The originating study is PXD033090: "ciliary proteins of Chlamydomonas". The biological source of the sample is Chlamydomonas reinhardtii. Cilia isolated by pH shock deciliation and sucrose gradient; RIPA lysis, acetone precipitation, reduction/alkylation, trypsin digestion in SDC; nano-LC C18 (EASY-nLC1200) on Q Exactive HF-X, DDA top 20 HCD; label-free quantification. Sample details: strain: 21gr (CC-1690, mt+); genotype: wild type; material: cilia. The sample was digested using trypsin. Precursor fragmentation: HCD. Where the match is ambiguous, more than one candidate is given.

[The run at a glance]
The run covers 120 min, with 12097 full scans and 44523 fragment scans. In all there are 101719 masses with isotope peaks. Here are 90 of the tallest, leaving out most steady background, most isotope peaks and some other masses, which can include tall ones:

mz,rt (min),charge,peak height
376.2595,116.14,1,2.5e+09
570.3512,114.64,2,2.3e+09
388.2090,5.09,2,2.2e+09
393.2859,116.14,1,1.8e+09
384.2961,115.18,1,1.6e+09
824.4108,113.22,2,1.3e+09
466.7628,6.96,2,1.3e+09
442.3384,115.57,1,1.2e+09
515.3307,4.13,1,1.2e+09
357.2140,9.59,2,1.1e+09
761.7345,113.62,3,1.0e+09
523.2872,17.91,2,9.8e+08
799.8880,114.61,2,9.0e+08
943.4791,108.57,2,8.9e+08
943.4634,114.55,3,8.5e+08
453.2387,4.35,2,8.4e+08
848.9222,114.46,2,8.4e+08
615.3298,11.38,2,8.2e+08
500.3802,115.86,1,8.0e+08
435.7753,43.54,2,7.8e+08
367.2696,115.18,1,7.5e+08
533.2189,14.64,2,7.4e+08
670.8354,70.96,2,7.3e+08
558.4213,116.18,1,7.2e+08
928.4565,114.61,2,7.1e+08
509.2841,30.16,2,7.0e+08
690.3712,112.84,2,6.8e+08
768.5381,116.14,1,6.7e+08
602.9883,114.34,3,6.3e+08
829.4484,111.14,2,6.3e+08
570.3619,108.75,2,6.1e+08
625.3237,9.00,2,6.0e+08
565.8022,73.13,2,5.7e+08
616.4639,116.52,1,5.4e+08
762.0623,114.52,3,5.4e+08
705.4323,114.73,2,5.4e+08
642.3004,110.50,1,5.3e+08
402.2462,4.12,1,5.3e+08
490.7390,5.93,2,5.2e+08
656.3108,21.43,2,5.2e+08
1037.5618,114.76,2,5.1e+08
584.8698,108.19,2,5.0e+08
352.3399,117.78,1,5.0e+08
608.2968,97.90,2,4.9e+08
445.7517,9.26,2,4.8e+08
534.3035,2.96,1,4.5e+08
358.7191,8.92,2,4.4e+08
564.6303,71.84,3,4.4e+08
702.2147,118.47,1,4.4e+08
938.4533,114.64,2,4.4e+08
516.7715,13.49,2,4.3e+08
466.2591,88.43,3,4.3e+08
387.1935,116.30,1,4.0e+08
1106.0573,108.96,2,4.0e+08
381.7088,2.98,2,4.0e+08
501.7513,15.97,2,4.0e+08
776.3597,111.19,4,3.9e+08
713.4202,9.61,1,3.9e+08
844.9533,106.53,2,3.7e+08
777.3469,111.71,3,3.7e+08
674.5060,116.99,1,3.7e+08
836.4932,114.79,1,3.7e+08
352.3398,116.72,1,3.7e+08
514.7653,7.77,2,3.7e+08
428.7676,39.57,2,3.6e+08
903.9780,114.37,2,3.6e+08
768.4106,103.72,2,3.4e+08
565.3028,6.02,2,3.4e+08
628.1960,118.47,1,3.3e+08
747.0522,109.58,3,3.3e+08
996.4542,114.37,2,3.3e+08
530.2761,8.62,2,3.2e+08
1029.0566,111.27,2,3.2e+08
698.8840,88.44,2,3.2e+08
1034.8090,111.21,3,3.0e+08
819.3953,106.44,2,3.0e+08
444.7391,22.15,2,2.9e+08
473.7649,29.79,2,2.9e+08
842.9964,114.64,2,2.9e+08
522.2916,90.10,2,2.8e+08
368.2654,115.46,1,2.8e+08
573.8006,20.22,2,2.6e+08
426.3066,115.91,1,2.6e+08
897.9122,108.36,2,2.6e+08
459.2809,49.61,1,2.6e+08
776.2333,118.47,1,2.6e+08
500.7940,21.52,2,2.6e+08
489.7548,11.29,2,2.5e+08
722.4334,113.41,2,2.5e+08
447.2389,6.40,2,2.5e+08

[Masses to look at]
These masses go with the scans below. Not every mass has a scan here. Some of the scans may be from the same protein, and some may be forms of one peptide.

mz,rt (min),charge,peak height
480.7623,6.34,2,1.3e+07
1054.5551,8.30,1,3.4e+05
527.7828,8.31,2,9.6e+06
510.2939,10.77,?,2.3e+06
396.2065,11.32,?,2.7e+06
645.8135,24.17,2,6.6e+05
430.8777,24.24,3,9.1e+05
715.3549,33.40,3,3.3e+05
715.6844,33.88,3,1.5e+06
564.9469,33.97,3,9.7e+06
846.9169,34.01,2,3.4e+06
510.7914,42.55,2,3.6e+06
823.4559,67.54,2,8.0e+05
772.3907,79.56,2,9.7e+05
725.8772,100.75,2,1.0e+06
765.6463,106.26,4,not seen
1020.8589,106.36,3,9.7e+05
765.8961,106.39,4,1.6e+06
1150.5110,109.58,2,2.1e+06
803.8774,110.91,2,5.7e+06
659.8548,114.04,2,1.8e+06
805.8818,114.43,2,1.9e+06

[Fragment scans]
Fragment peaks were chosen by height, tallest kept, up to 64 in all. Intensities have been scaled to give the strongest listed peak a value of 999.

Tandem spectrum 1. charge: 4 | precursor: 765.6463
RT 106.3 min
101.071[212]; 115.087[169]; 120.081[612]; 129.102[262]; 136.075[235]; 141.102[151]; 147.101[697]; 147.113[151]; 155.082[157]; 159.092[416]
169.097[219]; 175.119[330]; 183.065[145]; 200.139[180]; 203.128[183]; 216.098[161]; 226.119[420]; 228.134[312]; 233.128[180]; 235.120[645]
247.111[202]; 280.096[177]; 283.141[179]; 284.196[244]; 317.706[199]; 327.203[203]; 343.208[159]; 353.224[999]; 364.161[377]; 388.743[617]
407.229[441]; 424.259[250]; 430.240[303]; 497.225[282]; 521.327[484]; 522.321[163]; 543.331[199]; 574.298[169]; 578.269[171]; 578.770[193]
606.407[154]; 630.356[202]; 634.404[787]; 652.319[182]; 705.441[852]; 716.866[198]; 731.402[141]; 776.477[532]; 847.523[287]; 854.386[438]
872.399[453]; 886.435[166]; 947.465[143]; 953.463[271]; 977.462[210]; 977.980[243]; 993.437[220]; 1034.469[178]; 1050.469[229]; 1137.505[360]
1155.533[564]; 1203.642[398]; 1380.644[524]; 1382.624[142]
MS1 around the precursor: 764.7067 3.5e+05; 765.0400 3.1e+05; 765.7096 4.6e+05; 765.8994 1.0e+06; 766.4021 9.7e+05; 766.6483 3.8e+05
Sequence: RPVPAIAAATGTPLPHEPQPGDTTYNPYK [90%]
Source protein: Uncharacterized protein (CHLRE_15g640000v5, A0A2K3CWN0)
Interpreted peaks: [(101.07, "Imm-Q"), (129.10, "y1-H2O"), (136.08, "Imm-Y"), (141.10, "int(PA-CO)"), (147.11, "y1"), (155.08, "int(PG)"), (169.10, "int(PA)"), (226.12, "int(PQ)"), (235.12, "int(PH)"), (283.14, "int(QPG)"), (317.71, "b6++"), (327.20, "int(AIAA)"), (364.16, "int(PHE)"), (388.74, "b8++"), (407.23, "y3"), (424.26, "b9++"), (521.33, "b5"), (574.30, "int(PLPHE)"), (578.27, "y10++"), (578.77, "y10++ iso1"), (606.41, "a6"), (634.40, "b6"), (705.44, "b7"), (776.48, "b8"), (847.52, "b9"), (872.40, "y15++"), (886.44, "y7"), (977.46, "y17++"), (1155.53, "y10"), (1380.64, "y12")]

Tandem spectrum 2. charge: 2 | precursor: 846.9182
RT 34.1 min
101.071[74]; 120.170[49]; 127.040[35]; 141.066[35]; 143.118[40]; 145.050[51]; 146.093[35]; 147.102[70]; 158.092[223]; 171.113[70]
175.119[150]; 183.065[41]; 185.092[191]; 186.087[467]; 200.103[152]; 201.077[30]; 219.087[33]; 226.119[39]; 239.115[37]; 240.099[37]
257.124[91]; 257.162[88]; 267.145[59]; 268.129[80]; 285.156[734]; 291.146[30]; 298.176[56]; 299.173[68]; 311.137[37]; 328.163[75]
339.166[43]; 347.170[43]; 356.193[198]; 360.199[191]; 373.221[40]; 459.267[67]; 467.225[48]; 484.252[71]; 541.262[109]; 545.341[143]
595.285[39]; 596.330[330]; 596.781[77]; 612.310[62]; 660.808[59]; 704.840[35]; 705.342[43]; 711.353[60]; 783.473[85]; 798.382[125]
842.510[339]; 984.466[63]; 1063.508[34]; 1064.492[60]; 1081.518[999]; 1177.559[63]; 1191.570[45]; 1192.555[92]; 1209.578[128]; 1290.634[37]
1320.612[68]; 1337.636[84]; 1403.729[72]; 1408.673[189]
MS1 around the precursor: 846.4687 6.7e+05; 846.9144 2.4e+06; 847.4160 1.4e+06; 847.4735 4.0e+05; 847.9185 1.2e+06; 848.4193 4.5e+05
Sequence: NAVAQQPWSDHVGQR [99%]
Source protein: GH16 domain-containing protein (CHLRE_12g509200v5, A0A2K3D2P5)
Interpreted peaks: [(101.07, "Imm-Q"), (143.12, "int(AV-CO)"), (158.09, "a2"), (171.11, "int(AV)"), (175.12, "y1"), (186.09, "b2"), (200.10, "int(AQ)"), (226.12, "int(QP)"), (257.12, "int(QQ)"), (257.16, "a3"), (267.15, "b3-H2O"), (268.13, "b3-NH3"), (285.16, "b3"), (299.17, "int(VAQ)"), (328.16, "int(AQQ)"), (339.17, "b4-NH3"), (356.19, "b4"), (360.20, "y3"), (459.27, "y4"), (467.23, "b5-NH3"), (484.25, "b5"), (541.26, "y9++"), (595.29, "b6-NH3"), (596.33, "y5"), (596.78, "y10-NH3++"), (612.31, "b6"), (660.81, "y11-NH3++"), (704.84, "y12++"), (705.34, "y12++ iso1"), (711.35, "y6"), (798.38, "y7"), (984.47, "y8"), (1063.51, "y9-H2O"), (1064.49, "y9-NH3"), (1081.52, "y9"), (1191.57, "y10-H2O"), (1192.56, "y10-NH3"), (1209.58, "y10"), (1320.61, "y11-NH3"), (1337.64, "y11"), (1408.67, "y12")]

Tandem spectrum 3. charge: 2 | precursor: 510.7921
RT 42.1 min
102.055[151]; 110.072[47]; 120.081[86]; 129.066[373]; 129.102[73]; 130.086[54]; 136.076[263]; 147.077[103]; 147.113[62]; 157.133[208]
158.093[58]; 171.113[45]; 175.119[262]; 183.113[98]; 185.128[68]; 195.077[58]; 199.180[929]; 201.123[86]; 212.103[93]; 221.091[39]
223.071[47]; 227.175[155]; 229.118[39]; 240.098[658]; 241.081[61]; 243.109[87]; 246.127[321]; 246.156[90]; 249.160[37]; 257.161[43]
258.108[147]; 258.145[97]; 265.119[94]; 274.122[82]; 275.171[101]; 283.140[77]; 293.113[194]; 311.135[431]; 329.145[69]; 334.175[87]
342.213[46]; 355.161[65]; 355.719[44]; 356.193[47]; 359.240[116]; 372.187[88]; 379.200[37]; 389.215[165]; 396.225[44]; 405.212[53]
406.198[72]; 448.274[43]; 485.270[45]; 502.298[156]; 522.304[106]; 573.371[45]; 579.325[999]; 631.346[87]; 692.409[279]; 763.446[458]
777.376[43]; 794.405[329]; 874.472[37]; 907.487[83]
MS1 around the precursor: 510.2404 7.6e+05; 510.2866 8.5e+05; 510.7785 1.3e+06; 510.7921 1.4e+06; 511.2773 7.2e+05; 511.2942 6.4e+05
Sequence: LIYEINQK [99%]
Source protein: GH16 domain-containing protein (CHLRE_12g509200v5, A0A2K3D2P5)
Interpreted peaks: [(102.06, "Imm-E"), (129.10, "y1-H2O"), (130.09, "y1-NH3"), (136.08, "Imm-Y"), (147.11, "y1"), (199.18, "a2"), (227.18, "b2"), (257.16, "y2-H2O"), (258.15, "y2-NH3"), (275.17, "y2"), (356.19, "int(INQ)"), (372.19, "y3-NH3"), (389.22, "y3"), (406.20, "int(IYE)"), (485.27, "y4-NH3"), (502.30, "y4"), (631.35, "y5"), (777.38, "y6-NH3"), (794.41, "y6"), (874.47, "b7"), (907.49, "y7")]
Looks chimeric with: EQAIGYLAR, charge 2, m/z 510.78; its peaks: y1 175.12, y2 246.16, b2 258.11, b3 329.15, y3 359.24, y4 522.30, y5 579.33, y6 692.41, y7 763.45

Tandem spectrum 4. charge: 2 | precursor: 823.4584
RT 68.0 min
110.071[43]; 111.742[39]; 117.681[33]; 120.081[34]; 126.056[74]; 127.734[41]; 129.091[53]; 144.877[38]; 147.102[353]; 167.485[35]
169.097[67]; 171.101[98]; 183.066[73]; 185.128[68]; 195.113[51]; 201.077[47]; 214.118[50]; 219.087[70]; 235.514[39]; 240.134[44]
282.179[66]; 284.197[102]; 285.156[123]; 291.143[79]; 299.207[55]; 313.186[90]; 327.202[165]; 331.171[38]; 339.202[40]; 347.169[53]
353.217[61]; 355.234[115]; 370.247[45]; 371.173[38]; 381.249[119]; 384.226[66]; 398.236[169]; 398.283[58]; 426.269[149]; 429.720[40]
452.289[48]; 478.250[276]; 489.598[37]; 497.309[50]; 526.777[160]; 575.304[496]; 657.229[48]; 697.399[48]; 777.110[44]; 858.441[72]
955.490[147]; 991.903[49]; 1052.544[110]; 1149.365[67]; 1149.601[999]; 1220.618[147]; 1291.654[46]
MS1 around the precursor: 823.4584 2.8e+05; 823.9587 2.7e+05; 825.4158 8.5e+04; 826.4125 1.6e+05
Sequence: ALVAAAPPPPATSAAAGGR [90%]
Source protein: Uncharacterized protein (CHLRE_15g640000v5, A0A2K3CWN0)
Interpreted peaks: [(169.10, "int(AP)"), (185.13, "b2"), (195.11, "int(PP)"), (214.12, "int(AAA)"), (240.13, "int(AAP)"), (284.20, "b3"), (313.19, "int(VAAA)"), (355.23, "b4"), (426.27, "b5"), (429.72, "y10++"), (478.25, "y11++"), (497.31, "b6"), (526.78, "y12++"), (575.30, "y13++"), (858.44, "y10"), (955.49, "y11"), (1052.54, "y12"), (1149.60, "y13"), (1220.62, "y14"), (1291.65, "y15")]

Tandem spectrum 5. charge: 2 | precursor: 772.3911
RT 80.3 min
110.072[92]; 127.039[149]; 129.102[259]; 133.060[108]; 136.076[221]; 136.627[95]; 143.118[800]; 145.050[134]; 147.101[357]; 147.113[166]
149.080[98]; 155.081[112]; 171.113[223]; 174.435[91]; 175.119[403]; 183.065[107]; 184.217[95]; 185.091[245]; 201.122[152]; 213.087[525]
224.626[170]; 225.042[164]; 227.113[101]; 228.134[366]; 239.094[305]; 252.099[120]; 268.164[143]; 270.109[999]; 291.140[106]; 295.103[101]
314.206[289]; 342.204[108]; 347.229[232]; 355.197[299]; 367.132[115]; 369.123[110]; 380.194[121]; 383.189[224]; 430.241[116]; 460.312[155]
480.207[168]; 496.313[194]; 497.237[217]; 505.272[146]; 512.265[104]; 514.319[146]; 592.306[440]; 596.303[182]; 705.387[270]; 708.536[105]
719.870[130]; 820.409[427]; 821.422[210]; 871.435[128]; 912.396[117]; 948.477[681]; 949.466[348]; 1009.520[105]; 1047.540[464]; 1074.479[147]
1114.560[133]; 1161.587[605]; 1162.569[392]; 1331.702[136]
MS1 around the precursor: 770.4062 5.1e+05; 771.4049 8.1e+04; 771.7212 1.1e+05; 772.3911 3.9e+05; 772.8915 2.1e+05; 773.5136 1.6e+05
Sequence: DPGLNVQDISGTTAR [99%]
Source protein: Uncharacterized protein (CHLRE_15g640000v5, A0A2K3CWN0)
Interpreted peaks: [(143.12, "int(GL-CO)"), (155.08, "int(PG)"), (171.11, "int(GL)"), (175.12, "y1"), (185.09, "a2"), (201.12, "int(IS)"), (213.09, "b2"), (228.13, "int(LN)"), (252.10, "b3-H2O"), (268.16, "int(PGL)"), (270.11, "b3"), (355.20, "a4"), (383.19, "b4"), (430.24, "y4-H2O"), (480.21, "b5-NH3"), (497.24, "b5"), (505.27, "y5"), (592.31, "y6"), (596.30, "b6"), (705.39, "y7"), (820.41, "y8"), (948.48, "y9"), (1047.54, "y10"), (1161.59, "y11"), (1331.70, "y13")]

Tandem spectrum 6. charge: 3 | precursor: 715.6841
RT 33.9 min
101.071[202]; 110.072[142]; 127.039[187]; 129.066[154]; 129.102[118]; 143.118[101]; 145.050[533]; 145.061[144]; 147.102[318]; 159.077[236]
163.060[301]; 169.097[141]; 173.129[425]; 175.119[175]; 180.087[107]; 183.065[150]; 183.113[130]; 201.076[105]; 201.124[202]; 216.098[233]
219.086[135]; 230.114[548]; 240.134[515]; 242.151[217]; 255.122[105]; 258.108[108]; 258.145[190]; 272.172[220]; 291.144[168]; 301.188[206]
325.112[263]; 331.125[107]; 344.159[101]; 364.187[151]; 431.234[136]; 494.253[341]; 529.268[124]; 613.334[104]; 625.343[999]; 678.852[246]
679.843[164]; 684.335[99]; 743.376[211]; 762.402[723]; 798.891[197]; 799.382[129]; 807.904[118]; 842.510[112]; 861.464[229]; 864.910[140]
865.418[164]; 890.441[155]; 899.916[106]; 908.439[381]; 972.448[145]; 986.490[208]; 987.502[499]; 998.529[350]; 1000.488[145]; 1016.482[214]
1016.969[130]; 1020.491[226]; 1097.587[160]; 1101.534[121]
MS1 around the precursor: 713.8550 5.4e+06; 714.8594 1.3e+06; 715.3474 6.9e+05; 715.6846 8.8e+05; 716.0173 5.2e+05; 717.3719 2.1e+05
Sequence: LSGASDQEMQVHVHPQQPR selected as M+1 [99%]
Source protein: GH16 domain-containing protein (CHLRE_12g509200v5, A0A2K3D2P5)
Interpreted peaks: [(101.07, "Imm-Q"), (110.07, "Imm-H"), (129.07, "int(GA)"), (145.06, "int(SG)"), (159.08, "int(AS)"), (173.13, "a2"), (175.12, "y1"), (183.11, "b2-H2O"), (201.12, "b2"), (216.10, "int(SGA)"), (230.11, "int(QE-CO)"), (240.13, "b3-H2O"), (258.11, "int(QE)"), (258.15, "b3"), (272.17, "y2"), (331.13, "int(SDQ)"), (431.23, "y7++"), (613.33, "y10++"), (625.34, "y5"), (678.85, "y11++"), (743.38, "y12++"), (762.40, "y6"), (798.89, "y13-NH3++"), (861.46, "y7"), (864.91, "y14++"), (865.42, "y14++ iso1"), (899.92, "y15-NH3++"), (908.44, "y15++"), (972.45, "y17++"), (998.53, "y8"), (1097.59, "y9")]

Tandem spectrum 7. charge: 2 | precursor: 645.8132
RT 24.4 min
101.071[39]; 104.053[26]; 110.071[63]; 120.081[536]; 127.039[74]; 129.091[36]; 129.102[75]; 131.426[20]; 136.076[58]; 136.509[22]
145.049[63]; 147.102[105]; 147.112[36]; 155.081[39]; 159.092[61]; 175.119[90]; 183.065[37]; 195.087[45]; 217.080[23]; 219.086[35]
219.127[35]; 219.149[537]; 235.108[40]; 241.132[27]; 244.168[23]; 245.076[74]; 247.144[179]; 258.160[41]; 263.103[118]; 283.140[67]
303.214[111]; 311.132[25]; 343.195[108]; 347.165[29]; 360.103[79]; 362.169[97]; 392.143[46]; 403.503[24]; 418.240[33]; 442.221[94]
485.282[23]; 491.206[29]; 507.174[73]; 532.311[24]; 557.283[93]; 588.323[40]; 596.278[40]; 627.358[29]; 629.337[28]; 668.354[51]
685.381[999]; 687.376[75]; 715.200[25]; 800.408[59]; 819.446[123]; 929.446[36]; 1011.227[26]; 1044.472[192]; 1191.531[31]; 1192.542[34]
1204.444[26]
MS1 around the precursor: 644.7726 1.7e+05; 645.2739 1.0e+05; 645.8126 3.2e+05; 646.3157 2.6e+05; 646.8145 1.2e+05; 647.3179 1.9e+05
Sequence: VFDEDPGMRPK [99%]
Source protein: Uncharacterized protein (CHLRE_15g640000v5, A0A2K3CWN0)
Interpreted peaks: [(104.05, "Imm-M"), (120.08, "Imm-F"), (129.10, "y1-H2O"), (147.11, "y1"), (155.08, "int(PG)"), (217.08, "int(DE-CO)"), (219.15, "a2"), (235.11, "int(FD-CO)"), (244.17, "y2"), (245.08, "int(DE)"), (247.14, "b2"), (263.10, "int(FD)"), (343.20, "y6++"), (360.10, "int(DED)"), (362.17, "b3"), (392.14, "int(FDE)"), (442.22, "int(PGMR)"), (491.21, "b4"), (588.32, "y5"), (596.28, "y10++"), (668.35, "y6-NH3"), (685.38, "y6"), (800.41, "y7"), (929.45, "y8"), (1044.47, "y9"), (1191.53, "y10"), (1192.54, "y10 iso1")]

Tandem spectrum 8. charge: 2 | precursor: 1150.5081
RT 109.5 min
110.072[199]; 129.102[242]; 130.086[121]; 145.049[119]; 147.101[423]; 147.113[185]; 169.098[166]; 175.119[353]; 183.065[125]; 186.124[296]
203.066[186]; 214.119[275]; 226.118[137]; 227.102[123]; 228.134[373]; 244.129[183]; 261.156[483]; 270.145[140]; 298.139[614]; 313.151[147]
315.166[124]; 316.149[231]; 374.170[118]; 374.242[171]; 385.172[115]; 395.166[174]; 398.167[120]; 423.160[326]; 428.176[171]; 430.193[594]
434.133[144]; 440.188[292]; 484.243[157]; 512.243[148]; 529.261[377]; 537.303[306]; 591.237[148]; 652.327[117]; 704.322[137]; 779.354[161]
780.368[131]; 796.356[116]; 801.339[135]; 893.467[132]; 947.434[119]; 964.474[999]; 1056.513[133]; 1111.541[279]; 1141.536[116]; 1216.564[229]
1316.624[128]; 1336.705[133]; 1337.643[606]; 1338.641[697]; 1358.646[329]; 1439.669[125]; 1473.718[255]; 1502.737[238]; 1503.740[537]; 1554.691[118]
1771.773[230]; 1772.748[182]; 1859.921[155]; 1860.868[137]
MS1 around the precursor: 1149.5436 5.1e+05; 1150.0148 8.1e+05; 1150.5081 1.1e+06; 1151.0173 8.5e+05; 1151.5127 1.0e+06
Sequence: DSINVGC(+57.02)DTPEFPSQ(+0.98)DYINK [50%] / DSINVGC(+57.02)DTPEFPSQDYINK selected as M+1 [40%]
The 1 Da shift has two readings: isotope or deamidation.
Source protein: GH16 domain-containing protein (CHLRE_12g509200v5, A0A2K3D2P5)
Interpreted peaks for the leading candidate: [(129.10, "y1-H2O"), (130.09, "y1-NH3"), (147.11, "y1"), (203.07, "b2"), (244.13, "y2-NH3"), (261.16, "y2"), (298.14, "b3-H2O"), (315.17, "int(SIN)"), (316.15, "b3"), (374.17, "int(PEF)"), (374.24, "y3"), (430.19, "b4"), (434.13, "int(GC(+57.02)DT)"), (512.24, "b5-NH3"), (529.26, "b5"), (537.30, "y4"), (652.33, "y5"), (947.43, "y8-H2O"), (1338.64, "y11"), (1439.67, "y12"), (1554.69, "y13"), (1771.77, "y15")]

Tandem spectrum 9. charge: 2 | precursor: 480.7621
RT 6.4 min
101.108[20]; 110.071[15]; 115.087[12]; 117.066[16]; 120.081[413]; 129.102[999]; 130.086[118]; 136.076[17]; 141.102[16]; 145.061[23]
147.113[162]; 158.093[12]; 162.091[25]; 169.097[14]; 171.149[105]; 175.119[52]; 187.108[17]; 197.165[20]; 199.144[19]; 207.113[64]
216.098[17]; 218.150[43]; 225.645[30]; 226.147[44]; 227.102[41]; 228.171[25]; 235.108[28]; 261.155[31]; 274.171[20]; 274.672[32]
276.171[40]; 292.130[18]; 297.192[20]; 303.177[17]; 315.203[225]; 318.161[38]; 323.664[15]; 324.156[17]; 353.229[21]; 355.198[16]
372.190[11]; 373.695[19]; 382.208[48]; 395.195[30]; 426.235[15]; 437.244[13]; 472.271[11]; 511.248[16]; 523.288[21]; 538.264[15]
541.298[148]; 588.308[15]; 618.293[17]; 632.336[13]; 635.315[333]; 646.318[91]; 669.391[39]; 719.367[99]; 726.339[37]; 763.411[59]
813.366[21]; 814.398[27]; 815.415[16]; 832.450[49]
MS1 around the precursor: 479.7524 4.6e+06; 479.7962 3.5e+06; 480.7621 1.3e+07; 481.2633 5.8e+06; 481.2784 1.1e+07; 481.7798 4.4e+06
Sequence: SGFKPEPAK [99%]
Source protein: GH16 domain-containing protein (CHLRE_12g509200v5, A0A2K3D2P5)
Interpreted peaks: [(101.11, "Imm-K"), (117.07, "a2"), (120.08, "Imm-F"), (129.10, "y1-H2O"), (130.09, "y1-NH3"), (145.06, "b2"), (147.11, "y1"), (218.15, "y2"), (292.13, "b3"), (297.19, "y3-H2O"), (315.20, "y3"), (323.66, "b6++"), (324.16, "int(PEP)"), (355.20, "int(KPE)"), (372.19, "b7++"), (395.20, "int(PEPA)"), (426.24, "y4-H2O"), (437.24, "y8++"), (523.29, "y5-H2O"), (541.30, "y5"), (646.32, "b6"), (669.39, "y6"), (726.34, "b7-NH3")]

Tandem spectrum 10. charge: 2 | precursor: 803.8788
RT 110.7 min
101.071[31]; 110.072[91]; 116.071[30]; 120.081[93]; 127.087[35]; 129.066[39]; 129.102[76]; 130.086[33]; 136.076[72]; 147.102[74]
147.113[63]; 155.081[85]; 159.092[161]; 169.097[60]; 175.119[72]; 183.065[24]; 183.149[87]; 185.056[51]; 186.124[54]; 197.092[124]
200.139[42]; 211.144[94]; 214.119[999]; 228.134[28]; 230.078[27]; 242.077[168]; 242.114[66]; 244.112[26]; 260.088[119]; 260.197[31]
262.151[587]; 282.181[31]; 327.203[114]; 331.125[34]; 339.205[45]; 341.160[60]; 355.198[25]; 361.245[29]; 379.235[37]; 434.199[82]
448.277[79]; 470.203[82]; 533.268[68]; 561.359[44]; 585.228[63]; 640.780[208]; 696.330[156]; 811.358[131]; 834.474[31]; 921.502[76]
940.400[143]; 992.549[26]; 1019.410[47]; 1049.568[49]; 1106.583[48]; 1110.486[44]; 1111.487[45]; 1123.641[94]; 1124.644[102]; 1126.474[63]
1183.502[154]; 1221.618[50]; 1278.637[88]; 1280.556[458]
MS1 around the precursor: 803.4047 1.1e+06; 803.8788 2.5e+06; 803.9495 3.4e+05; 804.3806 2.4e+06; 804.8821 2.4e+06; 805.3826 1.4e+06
Sequence: VNLPGWEDYVGDSR [99%]
Source protein: GH16 domain-containing protein (CHLRE_12g509200v5, A0A2K3D2P5)
Interpreted peaks: [(127.09, "int(PG-CO)"), (136.08, "Imm-Y"), (155.08, "int(PG)"), (159.09, "Imm-W"), (175.12, "y1"), (183.15, "int(LP-CO)"), (186.12, "a2"), (197.09, "b2-NH3"), (200.14, "int(NL-CO)"), (211.14, "int(LP)"), (214.12, "b2"), (228.13, "int(NL)"), (242.08, "int(GDS-H2O)"), (260.09, "int(GDS)"), (262.15, "y2"), (327.20, "b3"), (341.16, "int(PGW)"), (434.20, "y4"), (470.20, "int(PGWE)"), (533.27, "y5"), (585.23, "int(PGWED)"), (640.78, "y11++"), (696.33, "y6"), (811.36, "y7"), (940.40, "y8"), (1126.47, "y9"), (1183.50, "y10"), (1280.56, "y11")]

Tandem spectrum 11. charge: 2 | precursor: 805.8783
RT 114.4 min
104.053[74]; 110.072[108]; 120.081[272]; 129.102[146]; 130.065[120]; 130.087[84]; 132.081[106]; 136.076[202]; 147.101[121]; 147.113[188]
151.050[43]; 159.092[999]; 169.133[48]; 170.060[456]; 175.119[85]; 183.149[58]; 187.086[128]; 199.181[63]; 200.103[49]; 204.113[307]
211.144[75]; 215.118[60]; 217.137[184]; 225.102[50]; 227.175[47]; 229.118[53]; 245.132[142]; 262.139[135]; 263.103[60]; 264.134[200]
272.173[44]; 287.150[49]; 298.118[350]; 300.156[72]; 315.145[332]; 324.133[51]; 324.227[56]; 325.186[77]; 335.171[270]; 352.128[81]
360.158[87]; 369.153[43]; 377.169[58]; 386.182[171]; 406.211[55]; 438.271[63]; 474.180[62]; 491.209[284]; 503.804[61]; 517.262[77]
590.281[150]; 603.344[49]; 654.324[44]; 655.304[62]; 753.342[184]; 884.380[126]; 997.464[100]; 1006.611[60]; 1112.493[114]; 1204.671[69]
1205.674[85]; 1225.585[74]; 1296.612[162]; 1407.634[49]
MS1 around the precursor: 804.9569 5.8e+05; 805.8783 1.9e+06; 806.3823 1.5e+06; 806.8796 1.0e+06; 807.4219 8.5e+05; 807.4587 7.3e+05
Sequence: WQALDLMYVNDDK [99%]
Source protein: GH16 domain-containing protein (CHLRE_12g509200v5, A0A2K3D2P5)
Interpreted peaks: [(104.05, "Imm-M"), (129.10, "y1-H2O"), (130.09, "y1-NH3"), (136.08, "Imm-Y"), (147.11, "y1"), (159.09, "Imm-W"), (200.10, "int(QA)"), (217.14, "int(LM-CO)"), (229.12, "int(LD)"), (245.13, "int(LM)"), (262.14, "y2"), (287.15, "a2"), (298.12, "b2-NH3"), (300.16, "int(ALD)"), (315.15, "b2"), (360.16, "int(DLM)"), (369.15, "b3-NH3"), (377.17, "y3"), (386.18, "b3"), (474.18, "y4-NH3"), (491.21, "y4"), (590.28, "y5"), (753.34, "y6"), (884.38, "y7"), (997.46, "y8"), (1112.49, "y9"), (1225.59, "y10"), (1296.61, "y11"), (1407.63, "y12-NH3")]

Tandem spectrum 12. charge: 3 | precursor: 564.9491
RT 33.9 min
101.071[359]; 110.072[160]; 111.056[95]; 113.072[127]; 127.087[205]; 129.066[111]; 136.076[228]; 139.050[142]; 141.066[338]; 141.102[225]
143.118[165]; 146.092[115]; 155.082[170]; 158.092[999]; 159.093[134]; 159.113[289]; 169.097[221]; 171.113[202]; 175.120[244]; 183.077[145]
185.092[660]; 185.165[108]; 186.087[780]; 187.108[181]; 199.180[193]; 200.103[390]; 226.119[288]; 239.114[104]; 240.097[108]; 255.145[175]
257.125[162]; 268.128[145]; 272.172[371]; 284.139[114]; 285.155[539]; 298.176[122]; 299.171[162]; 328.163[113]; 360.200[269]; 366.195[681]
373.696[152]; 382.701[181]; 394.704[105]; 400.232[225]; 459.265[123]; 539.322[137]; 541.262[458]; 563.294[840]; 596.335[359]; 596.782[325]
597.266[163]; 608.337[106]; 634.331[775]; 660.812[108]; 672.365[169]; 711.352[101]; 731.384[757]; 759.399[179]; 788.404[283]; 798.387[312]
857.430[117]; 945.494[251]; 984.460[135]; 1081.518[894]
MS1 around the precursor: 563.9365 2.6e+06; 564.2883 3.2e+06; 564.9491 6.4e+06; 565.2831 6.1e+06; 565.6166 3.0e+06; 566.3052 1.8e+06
Same neutral mass as scan 2, in a different charge state and at about the same time. The peaks in common include scan 2's y1, y3, y4, y6, y7, y8, y9 and y9++.
Sequence: NAVAQQPWSDHVGQR [90%]
Source protein: GH16 domain-containing protein (CHLRE_12g509200v5, A0A2K3D2P5)
Interpreted peaks: [(101.07, "Imm-Q"), (110.07, "Imm-H"), (158.09, "a2"), (159.09, "Imm-W"), (175.12, "y1"), (186.09, "b2"), (268.13, "b3-NH3"), (285.16, "b3"), (299.17, "int(VAQ)"), (328.16, "int(AQQ)"), (360.20, "y3"), (459.27, "y4"), (541.26, "y9++"), (596.78, "y10-NH3++"), (660.81, "y11-NH3++"), (711.35, "y6"), (798.39, "y7"), (984.46, "y8"), (1081.52, "y9")]

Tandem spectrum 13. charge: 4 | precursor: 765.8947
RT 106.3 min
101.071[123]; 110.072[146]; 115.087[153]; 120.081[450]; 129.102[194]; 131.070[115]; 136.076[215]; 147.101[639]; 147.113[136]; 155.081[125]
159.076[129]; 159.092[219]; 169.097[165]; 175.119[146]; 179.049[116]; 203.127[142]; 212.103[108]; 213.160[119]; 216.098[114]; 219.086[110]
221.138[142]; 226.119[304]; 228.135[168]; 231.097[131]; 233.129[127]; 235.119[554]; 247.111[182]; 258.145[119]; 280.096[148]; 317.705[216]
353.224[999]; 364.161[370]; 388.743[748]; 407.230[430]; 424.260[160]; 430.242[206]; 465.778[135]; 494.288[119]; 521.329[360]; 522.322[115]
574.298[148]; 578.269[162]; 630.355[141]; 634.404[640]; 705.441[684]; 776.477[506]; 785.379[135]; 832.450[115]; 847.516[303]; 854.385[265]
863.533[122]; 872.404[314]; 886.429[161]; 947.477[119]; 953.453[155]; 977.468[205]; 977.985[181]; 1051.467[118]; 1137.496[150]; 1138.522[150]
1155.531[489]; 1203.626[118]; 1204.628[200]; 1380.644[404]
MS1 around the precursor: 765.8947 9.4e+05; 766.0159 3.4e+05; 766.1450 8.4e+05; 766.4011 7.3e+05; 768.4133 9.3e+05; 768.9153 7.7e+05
Sequence: RPVPAIAAATGTPLPHEPQPGDTTYNPYK selected as M+1 [99%]
Source protein: Uncharacterized protein (CHLRE_15g640000v5, A0A2K3CWN0)
Interpreted peaks: [(101.07, "Imm-Q"), (110.07, "Imm-H"), (129.10, "y1-H2O"), (136.08, "Imm-Y"), (147.11, "y1"), (155.08, "int(PG)"), (159.08, "int(TG)"), (169.10, "int(PA)"), (212.10, "int(NP)"), (226.12, "int(PQ)"), (235.12, "int(PH)"), (317.71, "b6++"), (364.16, "int(PHE)"), (388.74, "b8++"), (407.23, "y3"), (424.26, "b9++"), (465.78, "b10-H2O++"), (494.29, "b11-H2O++"), (574.30, "int(PLPHE)"), (578.27, "y10++"), (634.40, "b6"), (705.44, "b7"), (776.48, "b8"), (785.38, "y6"), (847.52, "b9"), (872.40, "y15++"), (886.43, "y7"), (977.47, "y17++"), (1155.53, "y10"), (1380.64, "y12")]

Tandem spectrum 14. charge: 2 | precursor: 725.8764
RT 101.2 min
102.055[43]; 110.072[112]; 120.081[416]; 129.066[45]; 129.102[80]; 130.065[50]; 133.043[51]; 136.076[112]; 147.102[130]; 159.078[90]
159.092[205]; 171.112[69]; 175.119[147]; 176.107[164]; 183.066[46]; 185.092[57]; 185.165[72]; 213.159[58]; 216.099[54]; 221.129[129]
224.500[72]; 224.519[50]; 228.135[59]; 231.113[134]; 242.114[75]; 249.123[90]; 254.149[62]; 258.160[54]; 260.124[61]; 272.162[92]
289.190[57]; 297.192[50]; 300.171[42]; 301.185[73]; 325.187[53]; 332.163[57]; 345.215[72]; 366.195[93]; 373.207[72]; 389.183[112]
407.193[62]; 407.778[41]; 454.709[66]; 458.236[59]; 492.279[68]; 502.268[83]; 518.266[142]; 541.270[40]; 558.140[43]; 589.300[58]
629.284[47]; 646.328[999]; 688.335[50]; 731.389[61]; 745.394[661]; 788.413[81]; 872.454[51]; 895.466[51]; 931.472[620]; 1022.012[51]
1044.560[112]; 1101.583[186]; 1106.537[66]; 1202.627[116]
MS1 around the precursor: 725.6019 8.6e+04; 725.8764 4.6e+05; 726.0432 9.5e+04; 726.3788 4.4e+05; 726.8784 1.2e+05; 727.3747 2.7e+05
Sequence: FTTGLWVGAGANTR [99%]
Source protein: GH16 domain-containing protein (CHLRE_12g509200v5, A0A2K3D2P5)
Interpreted peaks: [(120.08, "Imm-F"), (129.07, "int(GA)"), (159.08, "int(TG)"), (159.09, "Imm-W"), (171.11, "int(GL)"), (175.12, "y1"), (216.10, "int(NT)"), (221.13, "a2"), (228.14, "int(VGA)"), (231.11, "b2-H2O"), (242.11, "int(TTG-H2O)"), (249.12, "b2"), (254.15, "int(TGL-H2O)"), (258.16, "y2-H2O"), (260.12, "int(TTG)"), (272.16, "int(TGL)"), (300.17, "int(LW)"), (332.16, "b3-H2O"), (373.21, "y8++"), (389.18, "b4-H2O"), (407.19, "b4"), (458.24, "int(TGLW)"), (502.27, "b5-H2O"), (518.27, "y5"), (589.30, "y6"), (646.33, "y7"), (688.34, "b6-H2O"), (745.39, "y8"), (931.47, "y9"), (1044.56, "y10"), (1101.58, "y11"), (1202.63, "y12")]

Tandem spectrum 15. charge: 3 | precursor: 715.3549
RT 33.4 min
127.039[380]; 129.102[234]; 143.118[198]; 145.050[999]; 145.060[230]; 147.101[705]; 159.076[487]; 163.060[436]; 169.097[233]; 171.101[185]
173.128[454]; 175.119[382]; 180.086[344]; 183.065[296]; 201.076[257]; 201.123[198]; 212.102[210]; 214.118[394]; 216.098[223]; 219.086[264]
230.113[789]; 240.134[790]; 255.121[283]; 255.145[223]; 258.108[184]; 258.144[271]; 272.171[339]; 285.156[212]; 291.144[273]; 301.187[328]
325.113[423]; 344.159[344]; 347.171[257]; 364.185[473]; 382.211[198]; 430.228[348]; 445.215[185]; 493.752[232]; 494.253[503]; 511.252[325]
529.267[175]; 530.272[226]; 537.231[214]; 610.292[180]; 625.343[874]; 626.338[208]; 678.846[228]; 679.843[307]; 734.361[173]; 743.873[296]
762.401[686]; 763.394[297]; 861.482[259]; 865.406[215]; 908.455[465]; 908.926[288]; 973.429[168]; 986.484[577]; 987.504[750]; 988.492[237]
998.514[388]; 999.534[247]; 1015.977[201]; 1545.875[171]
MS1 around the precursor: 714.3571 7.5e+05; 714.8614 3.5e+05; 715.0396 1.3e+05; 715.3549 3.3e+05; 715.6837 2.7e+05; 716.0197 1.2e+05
Sequence: LSGASDQEMQVHVHPQQPR [90%]
Source protein: GH16 domain-containing protein (CHLRE_12g509200v5, A0A2K3D2P5)
Interpreted peaks: [(173.13, "a2"), (175.12, "y1"), (201.12, "b2"), (216.10, "int(SGA)"), (240.13, "b3-H2O"), (255.15, "y2-NH3"), (258.14, "b3"), (272.17, "y2"), (625.34, "y5"), (678.85, "y11++"), (734.36, "y12-H2O++"), (762.40, "y6"), (861.48, "y7"), (998.51, "y8"), (1015.98, "y18++")]

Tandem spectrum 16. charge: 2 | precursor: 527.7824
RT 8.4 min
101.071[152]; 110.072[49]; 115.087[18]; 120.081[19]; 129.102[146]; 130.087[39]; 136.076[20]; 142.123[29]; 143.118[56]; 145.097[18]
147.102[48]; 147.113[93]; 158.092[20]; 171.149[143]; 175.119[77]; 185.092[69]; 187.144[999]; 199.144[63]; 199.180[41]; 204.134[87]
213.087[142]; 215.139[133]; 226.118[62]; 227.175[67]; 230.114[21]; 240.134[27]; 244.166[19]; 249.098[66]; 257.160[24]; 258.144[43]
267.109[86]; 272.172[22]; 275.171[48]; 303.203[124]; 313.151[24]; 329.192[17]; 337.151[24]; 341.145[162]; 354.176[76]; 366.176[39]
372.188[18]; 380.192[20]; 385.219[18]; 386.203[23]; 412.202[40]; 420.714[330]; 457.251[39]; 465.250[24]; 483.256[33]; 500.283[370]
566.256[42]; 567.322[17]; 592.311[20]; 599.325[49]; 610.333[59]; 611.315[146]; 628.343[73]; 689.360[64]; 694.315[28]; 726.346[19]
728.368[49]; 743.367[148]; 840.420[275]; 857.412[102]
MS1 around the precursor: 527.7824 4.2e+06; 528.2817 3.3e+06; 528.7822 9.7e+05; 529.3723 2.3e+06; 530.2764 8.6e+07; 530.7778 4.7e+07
Sequence: TLPDQPQQK [99%]
Source protein: GH16 domain-containing protein (CHLRE_12g509200v5, A0A2K3D2P5)
Interpreted peaks: [(101.07, "Imm-Q"), (129.10, "y1-H2O"), (130.09, "y1-NH3"), (147.11, "y1"), (185.09, "int(PD-CO)"), (187.14, "a2"), (213.09, "int(PD)"), (215.14, "b2"), (226.12, "int(QP)"), (257.16, "y2-H2O"), (258.14, "y2-NH3"), (275.17, "y2"), (341.15, "int(PDQ)"), (354.18, "int(QPQ)"), (372.19, "y6++"), (385.22, "y3-H2O"), (386.20, "y3-NH3"), (412.20, "y7-NH3++"), (420.71, "y7++"), (483.26, "y4-NH3"), (500.28, "y4"), (566.26, "int(PDQPQ)"), (611.32, "y5-NH3"), (628.34, "y5"), (694.32, "int(PDQPQQ)"), (726.35, "y6-NH3"), (743.37, "y6"), (840.42, "y7")]

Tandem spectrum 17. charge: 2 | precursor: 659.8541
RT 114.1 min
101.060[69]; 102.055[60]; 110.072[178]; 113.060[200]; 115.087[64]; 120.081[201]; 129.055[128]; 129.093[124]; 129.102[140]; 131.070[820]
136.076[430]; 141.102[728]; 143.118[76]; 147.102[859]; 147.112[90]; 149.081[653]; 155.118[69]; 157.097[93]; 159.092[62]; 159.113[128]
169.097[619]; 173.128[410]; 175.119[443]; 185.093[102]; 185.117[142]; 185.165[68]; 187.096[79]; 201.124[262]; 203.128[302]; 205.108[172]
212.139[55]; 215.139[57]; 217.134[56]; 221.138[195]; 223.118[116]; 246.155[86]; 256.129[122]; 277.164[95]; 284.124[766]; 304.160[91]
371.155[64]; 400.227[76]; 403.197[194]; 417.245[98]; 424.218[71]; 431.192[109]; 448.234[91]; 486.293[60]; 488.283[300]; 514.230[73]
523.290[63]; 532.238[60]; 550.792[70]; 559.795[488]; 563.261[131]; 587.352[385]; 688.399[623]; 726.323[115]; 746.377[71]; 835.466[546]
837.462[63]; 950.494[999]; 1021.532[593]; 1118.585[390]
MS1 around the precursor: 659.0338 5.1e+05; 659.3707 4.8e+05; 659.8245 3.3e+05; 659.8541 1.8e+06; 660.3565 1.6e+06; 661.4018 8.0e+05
Sequence: LSPADFTVALER [99%]
Source protein: Uncharacterized protein (CHLRE_15g640000v5, A0A2K3CWN0)
Interpreted peaks: [(102.06, "Imm-E"), (120.08, "Imm-F"), (173.13, "a2"), (175.12, "y1"), (201.12, "b2"), (256.13, "int(SPA)"), (284.12, "int(PAD)"), (304.16, "y2"), (371.16, "int(SPAD)"), (417.25, "y3"), (431.19, "int(PADF)"), (488.28, "y4"), (532.24, "int(PADFT)"), (550.79, "y10-H2O++"), (559.80, "y10++"), (587.35, "y5"), (688.40, "y6"), (835.47, "y7"), (950.49, "y8"), (1021.53, "y9"), (1118.59, "y10")]

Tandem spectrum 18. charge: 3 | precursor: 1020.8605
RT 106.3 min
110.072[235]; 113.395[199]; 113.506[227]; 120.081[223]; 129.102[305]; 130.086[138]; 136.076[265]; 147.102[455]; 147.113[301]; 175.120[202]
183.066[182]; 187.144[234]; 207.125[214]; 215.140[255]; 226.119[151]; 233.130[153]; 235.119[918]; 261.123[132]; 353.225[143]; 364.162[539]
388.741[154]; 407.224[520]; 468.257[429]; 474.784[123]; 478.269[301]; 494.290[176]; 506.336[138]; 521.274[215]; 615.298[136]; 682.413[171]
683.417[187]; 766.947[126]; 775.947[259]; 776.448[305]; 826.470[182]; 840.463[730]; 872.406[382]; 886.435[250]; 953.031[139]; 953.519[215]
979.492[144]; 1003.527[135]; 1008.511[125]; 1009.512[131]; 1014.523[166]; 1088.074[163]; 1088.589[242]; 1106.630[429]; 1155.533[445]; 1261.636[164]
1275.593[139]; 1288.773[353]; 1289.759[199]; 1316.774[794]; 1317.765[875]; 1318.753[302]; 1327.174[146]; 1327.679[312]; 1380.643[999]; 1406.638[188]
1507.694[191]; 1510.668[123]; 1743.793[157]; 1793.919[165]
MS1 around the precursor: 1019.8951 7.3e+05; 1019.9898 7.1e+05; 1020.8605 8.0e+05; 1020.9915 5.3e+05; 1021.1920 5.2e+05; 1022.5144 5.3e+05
Sequence: RPVPAIAAATGTPLPHEPQPGDTTYNPYK selected as M+1 [90%]
Source protein: Uncharacterized protein (CHLRE_15g640000v5, A0A2K3CWN0)
Interpreted peaks: [(110.07, "Imm-H"), (129.10, "y1-H2O"), (130.09, "y1-NH3"), (136.08, "Imm-Y"), (147.11, "y1"), (207.13, "int(PH-CO)"), (226.12, "int(PQ)"), (233.13, "int(PY-CO)"), (235.12, "int(PH)"), (261.12, "int(PY)"), (353.23, "b3"), (364.16, "int(PHE)"), (388.74, "b8++"), (407.22, "y3"), (474.78, "b10++"), (494.29, "b11-H2O++"), (521.27, "y4"), (766.95, "b16-H2O++"), (775.95, "b16++"), (776.45, "b16++ iso1"), (840.46, "b17++"), (872.41, "y15++"), (886.44, "y7"), (953.03, "b19++"), (1014.52, "precursor-H2O+++"), (1106.63, "b12"), (1155.53, "y10"), (1261.64, "b25-NH3++"), (1288.77, "a14"), (1316.77, "b14"), (1327.17, "b26++"), (1327.68, "b26++ iso1"), (1380.64, "y12"), (1743.79, "y15")]

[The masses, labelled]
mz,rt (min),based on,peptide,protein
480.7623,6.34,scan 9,SGFKPEPAK,GH16 domain-containing protein (A0A2K3D2P5)
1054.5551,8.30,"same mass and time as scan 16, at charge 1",TLPDQPQQK,GH16 domain-containing protein (A0A2K3D2P5)
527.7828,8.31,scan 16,TLPDQPQQK,GH16 domain-containing protein (A0A2K3D2P5)
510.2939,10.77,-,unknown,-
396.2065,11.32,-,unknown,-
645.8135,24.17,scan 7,VFDEDPGMRPK,Uncharacterized protein (A0A2K3CWN0)
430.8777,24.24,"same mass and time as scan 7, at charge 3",VFDEDPGMRPK,Uncharacterized protein (A0A2K3CWN0)
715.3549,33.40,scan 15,LSGASDQEMQVHVHPQQPR,GH16 domain-containing protein (A0A2K3D2P5)
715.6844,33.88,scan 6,LSGASDQEMQVHVHPQQPR selected as M+1,GH16 domain-containing protein (A0A2K3D2P5)
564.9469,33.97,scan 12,NAVAQQPWSDHVGQR,GH16 domain-containing protein (A0A2K3D2P5)
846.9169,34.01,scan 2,NAVAQQPWSDHVGQR,GH16 domain-containing protein (A0A2K3D2P5)
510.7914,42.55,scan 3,LIYEINQK,GH16 domain-containing protein (A0A2K3D2P5)
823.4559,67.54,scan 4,ALVAAAPPPPATSAAAGGR,Uncharacterized protein (A0A2K3CWN0)
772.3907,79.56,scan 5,DPGLNVQDISGTTAR,Uncharacterized protein (A0A2K3CWN0)
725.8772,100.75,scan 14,FTTGLWVGAGANTR,GH16 domain-containing protein (A0A2K3D2P5)
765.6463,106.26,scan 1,RPVPAIAAATGTPLPHEPQPGDTTYNPYK,Uncharacterized protein (A0A2K3CWN0)
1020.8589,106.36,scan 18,RPVPAIAAATGTPLPHEPQPGDTTYNPYK selected as M+1,Uncharacterized protein (A0A2K3CWN0)
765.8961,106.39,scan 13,RPVPAIAAATGTPLPHEPQPGDTTYNPYK selected as M+1,Uncharacterized protein (A0A2K3CWN0)
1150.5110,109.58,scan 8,DSINVGC(+57.02)DTPEFPSQ(+0.98)DYINK (uncertain),GH16 domain-containing protein (A0A2K3D2P5)
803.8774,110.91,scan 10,VNLPGWEDYVGDSR,GH16 domain-containing protein (A0A2K3D2P5)
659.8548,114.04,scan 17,LSPADFTVALER,Uncharacterized protein (A0A2K3CWN0)
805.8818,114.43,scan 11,WQALDLMYVNDDK,GH16 domain-containing protein (A0A2K3D2P5)

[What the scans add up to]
- Scans 1, 4, 5, 7, 13, 17 and 18: 5 peptides of Uncharacterized protein (CHLRE_15g640000v5, A0A2K3CWN0). These scans cover residues 67-77, 225-239, 560-571, 612-630 and 887-915 of its 1213 residues.
- Scans 2, 3, 6, 8, 9, 10, 11, 12, 14, 15 and 16: 9 peptides of GH16 domain-containing protein (CHLRE_12g509200v5, A0A2K3D2P5). These scans cover residues 24-36, 143-157, 295-302, 362-381, 388-401, 461-478, 484-497 and 506-524 of its 534 residues.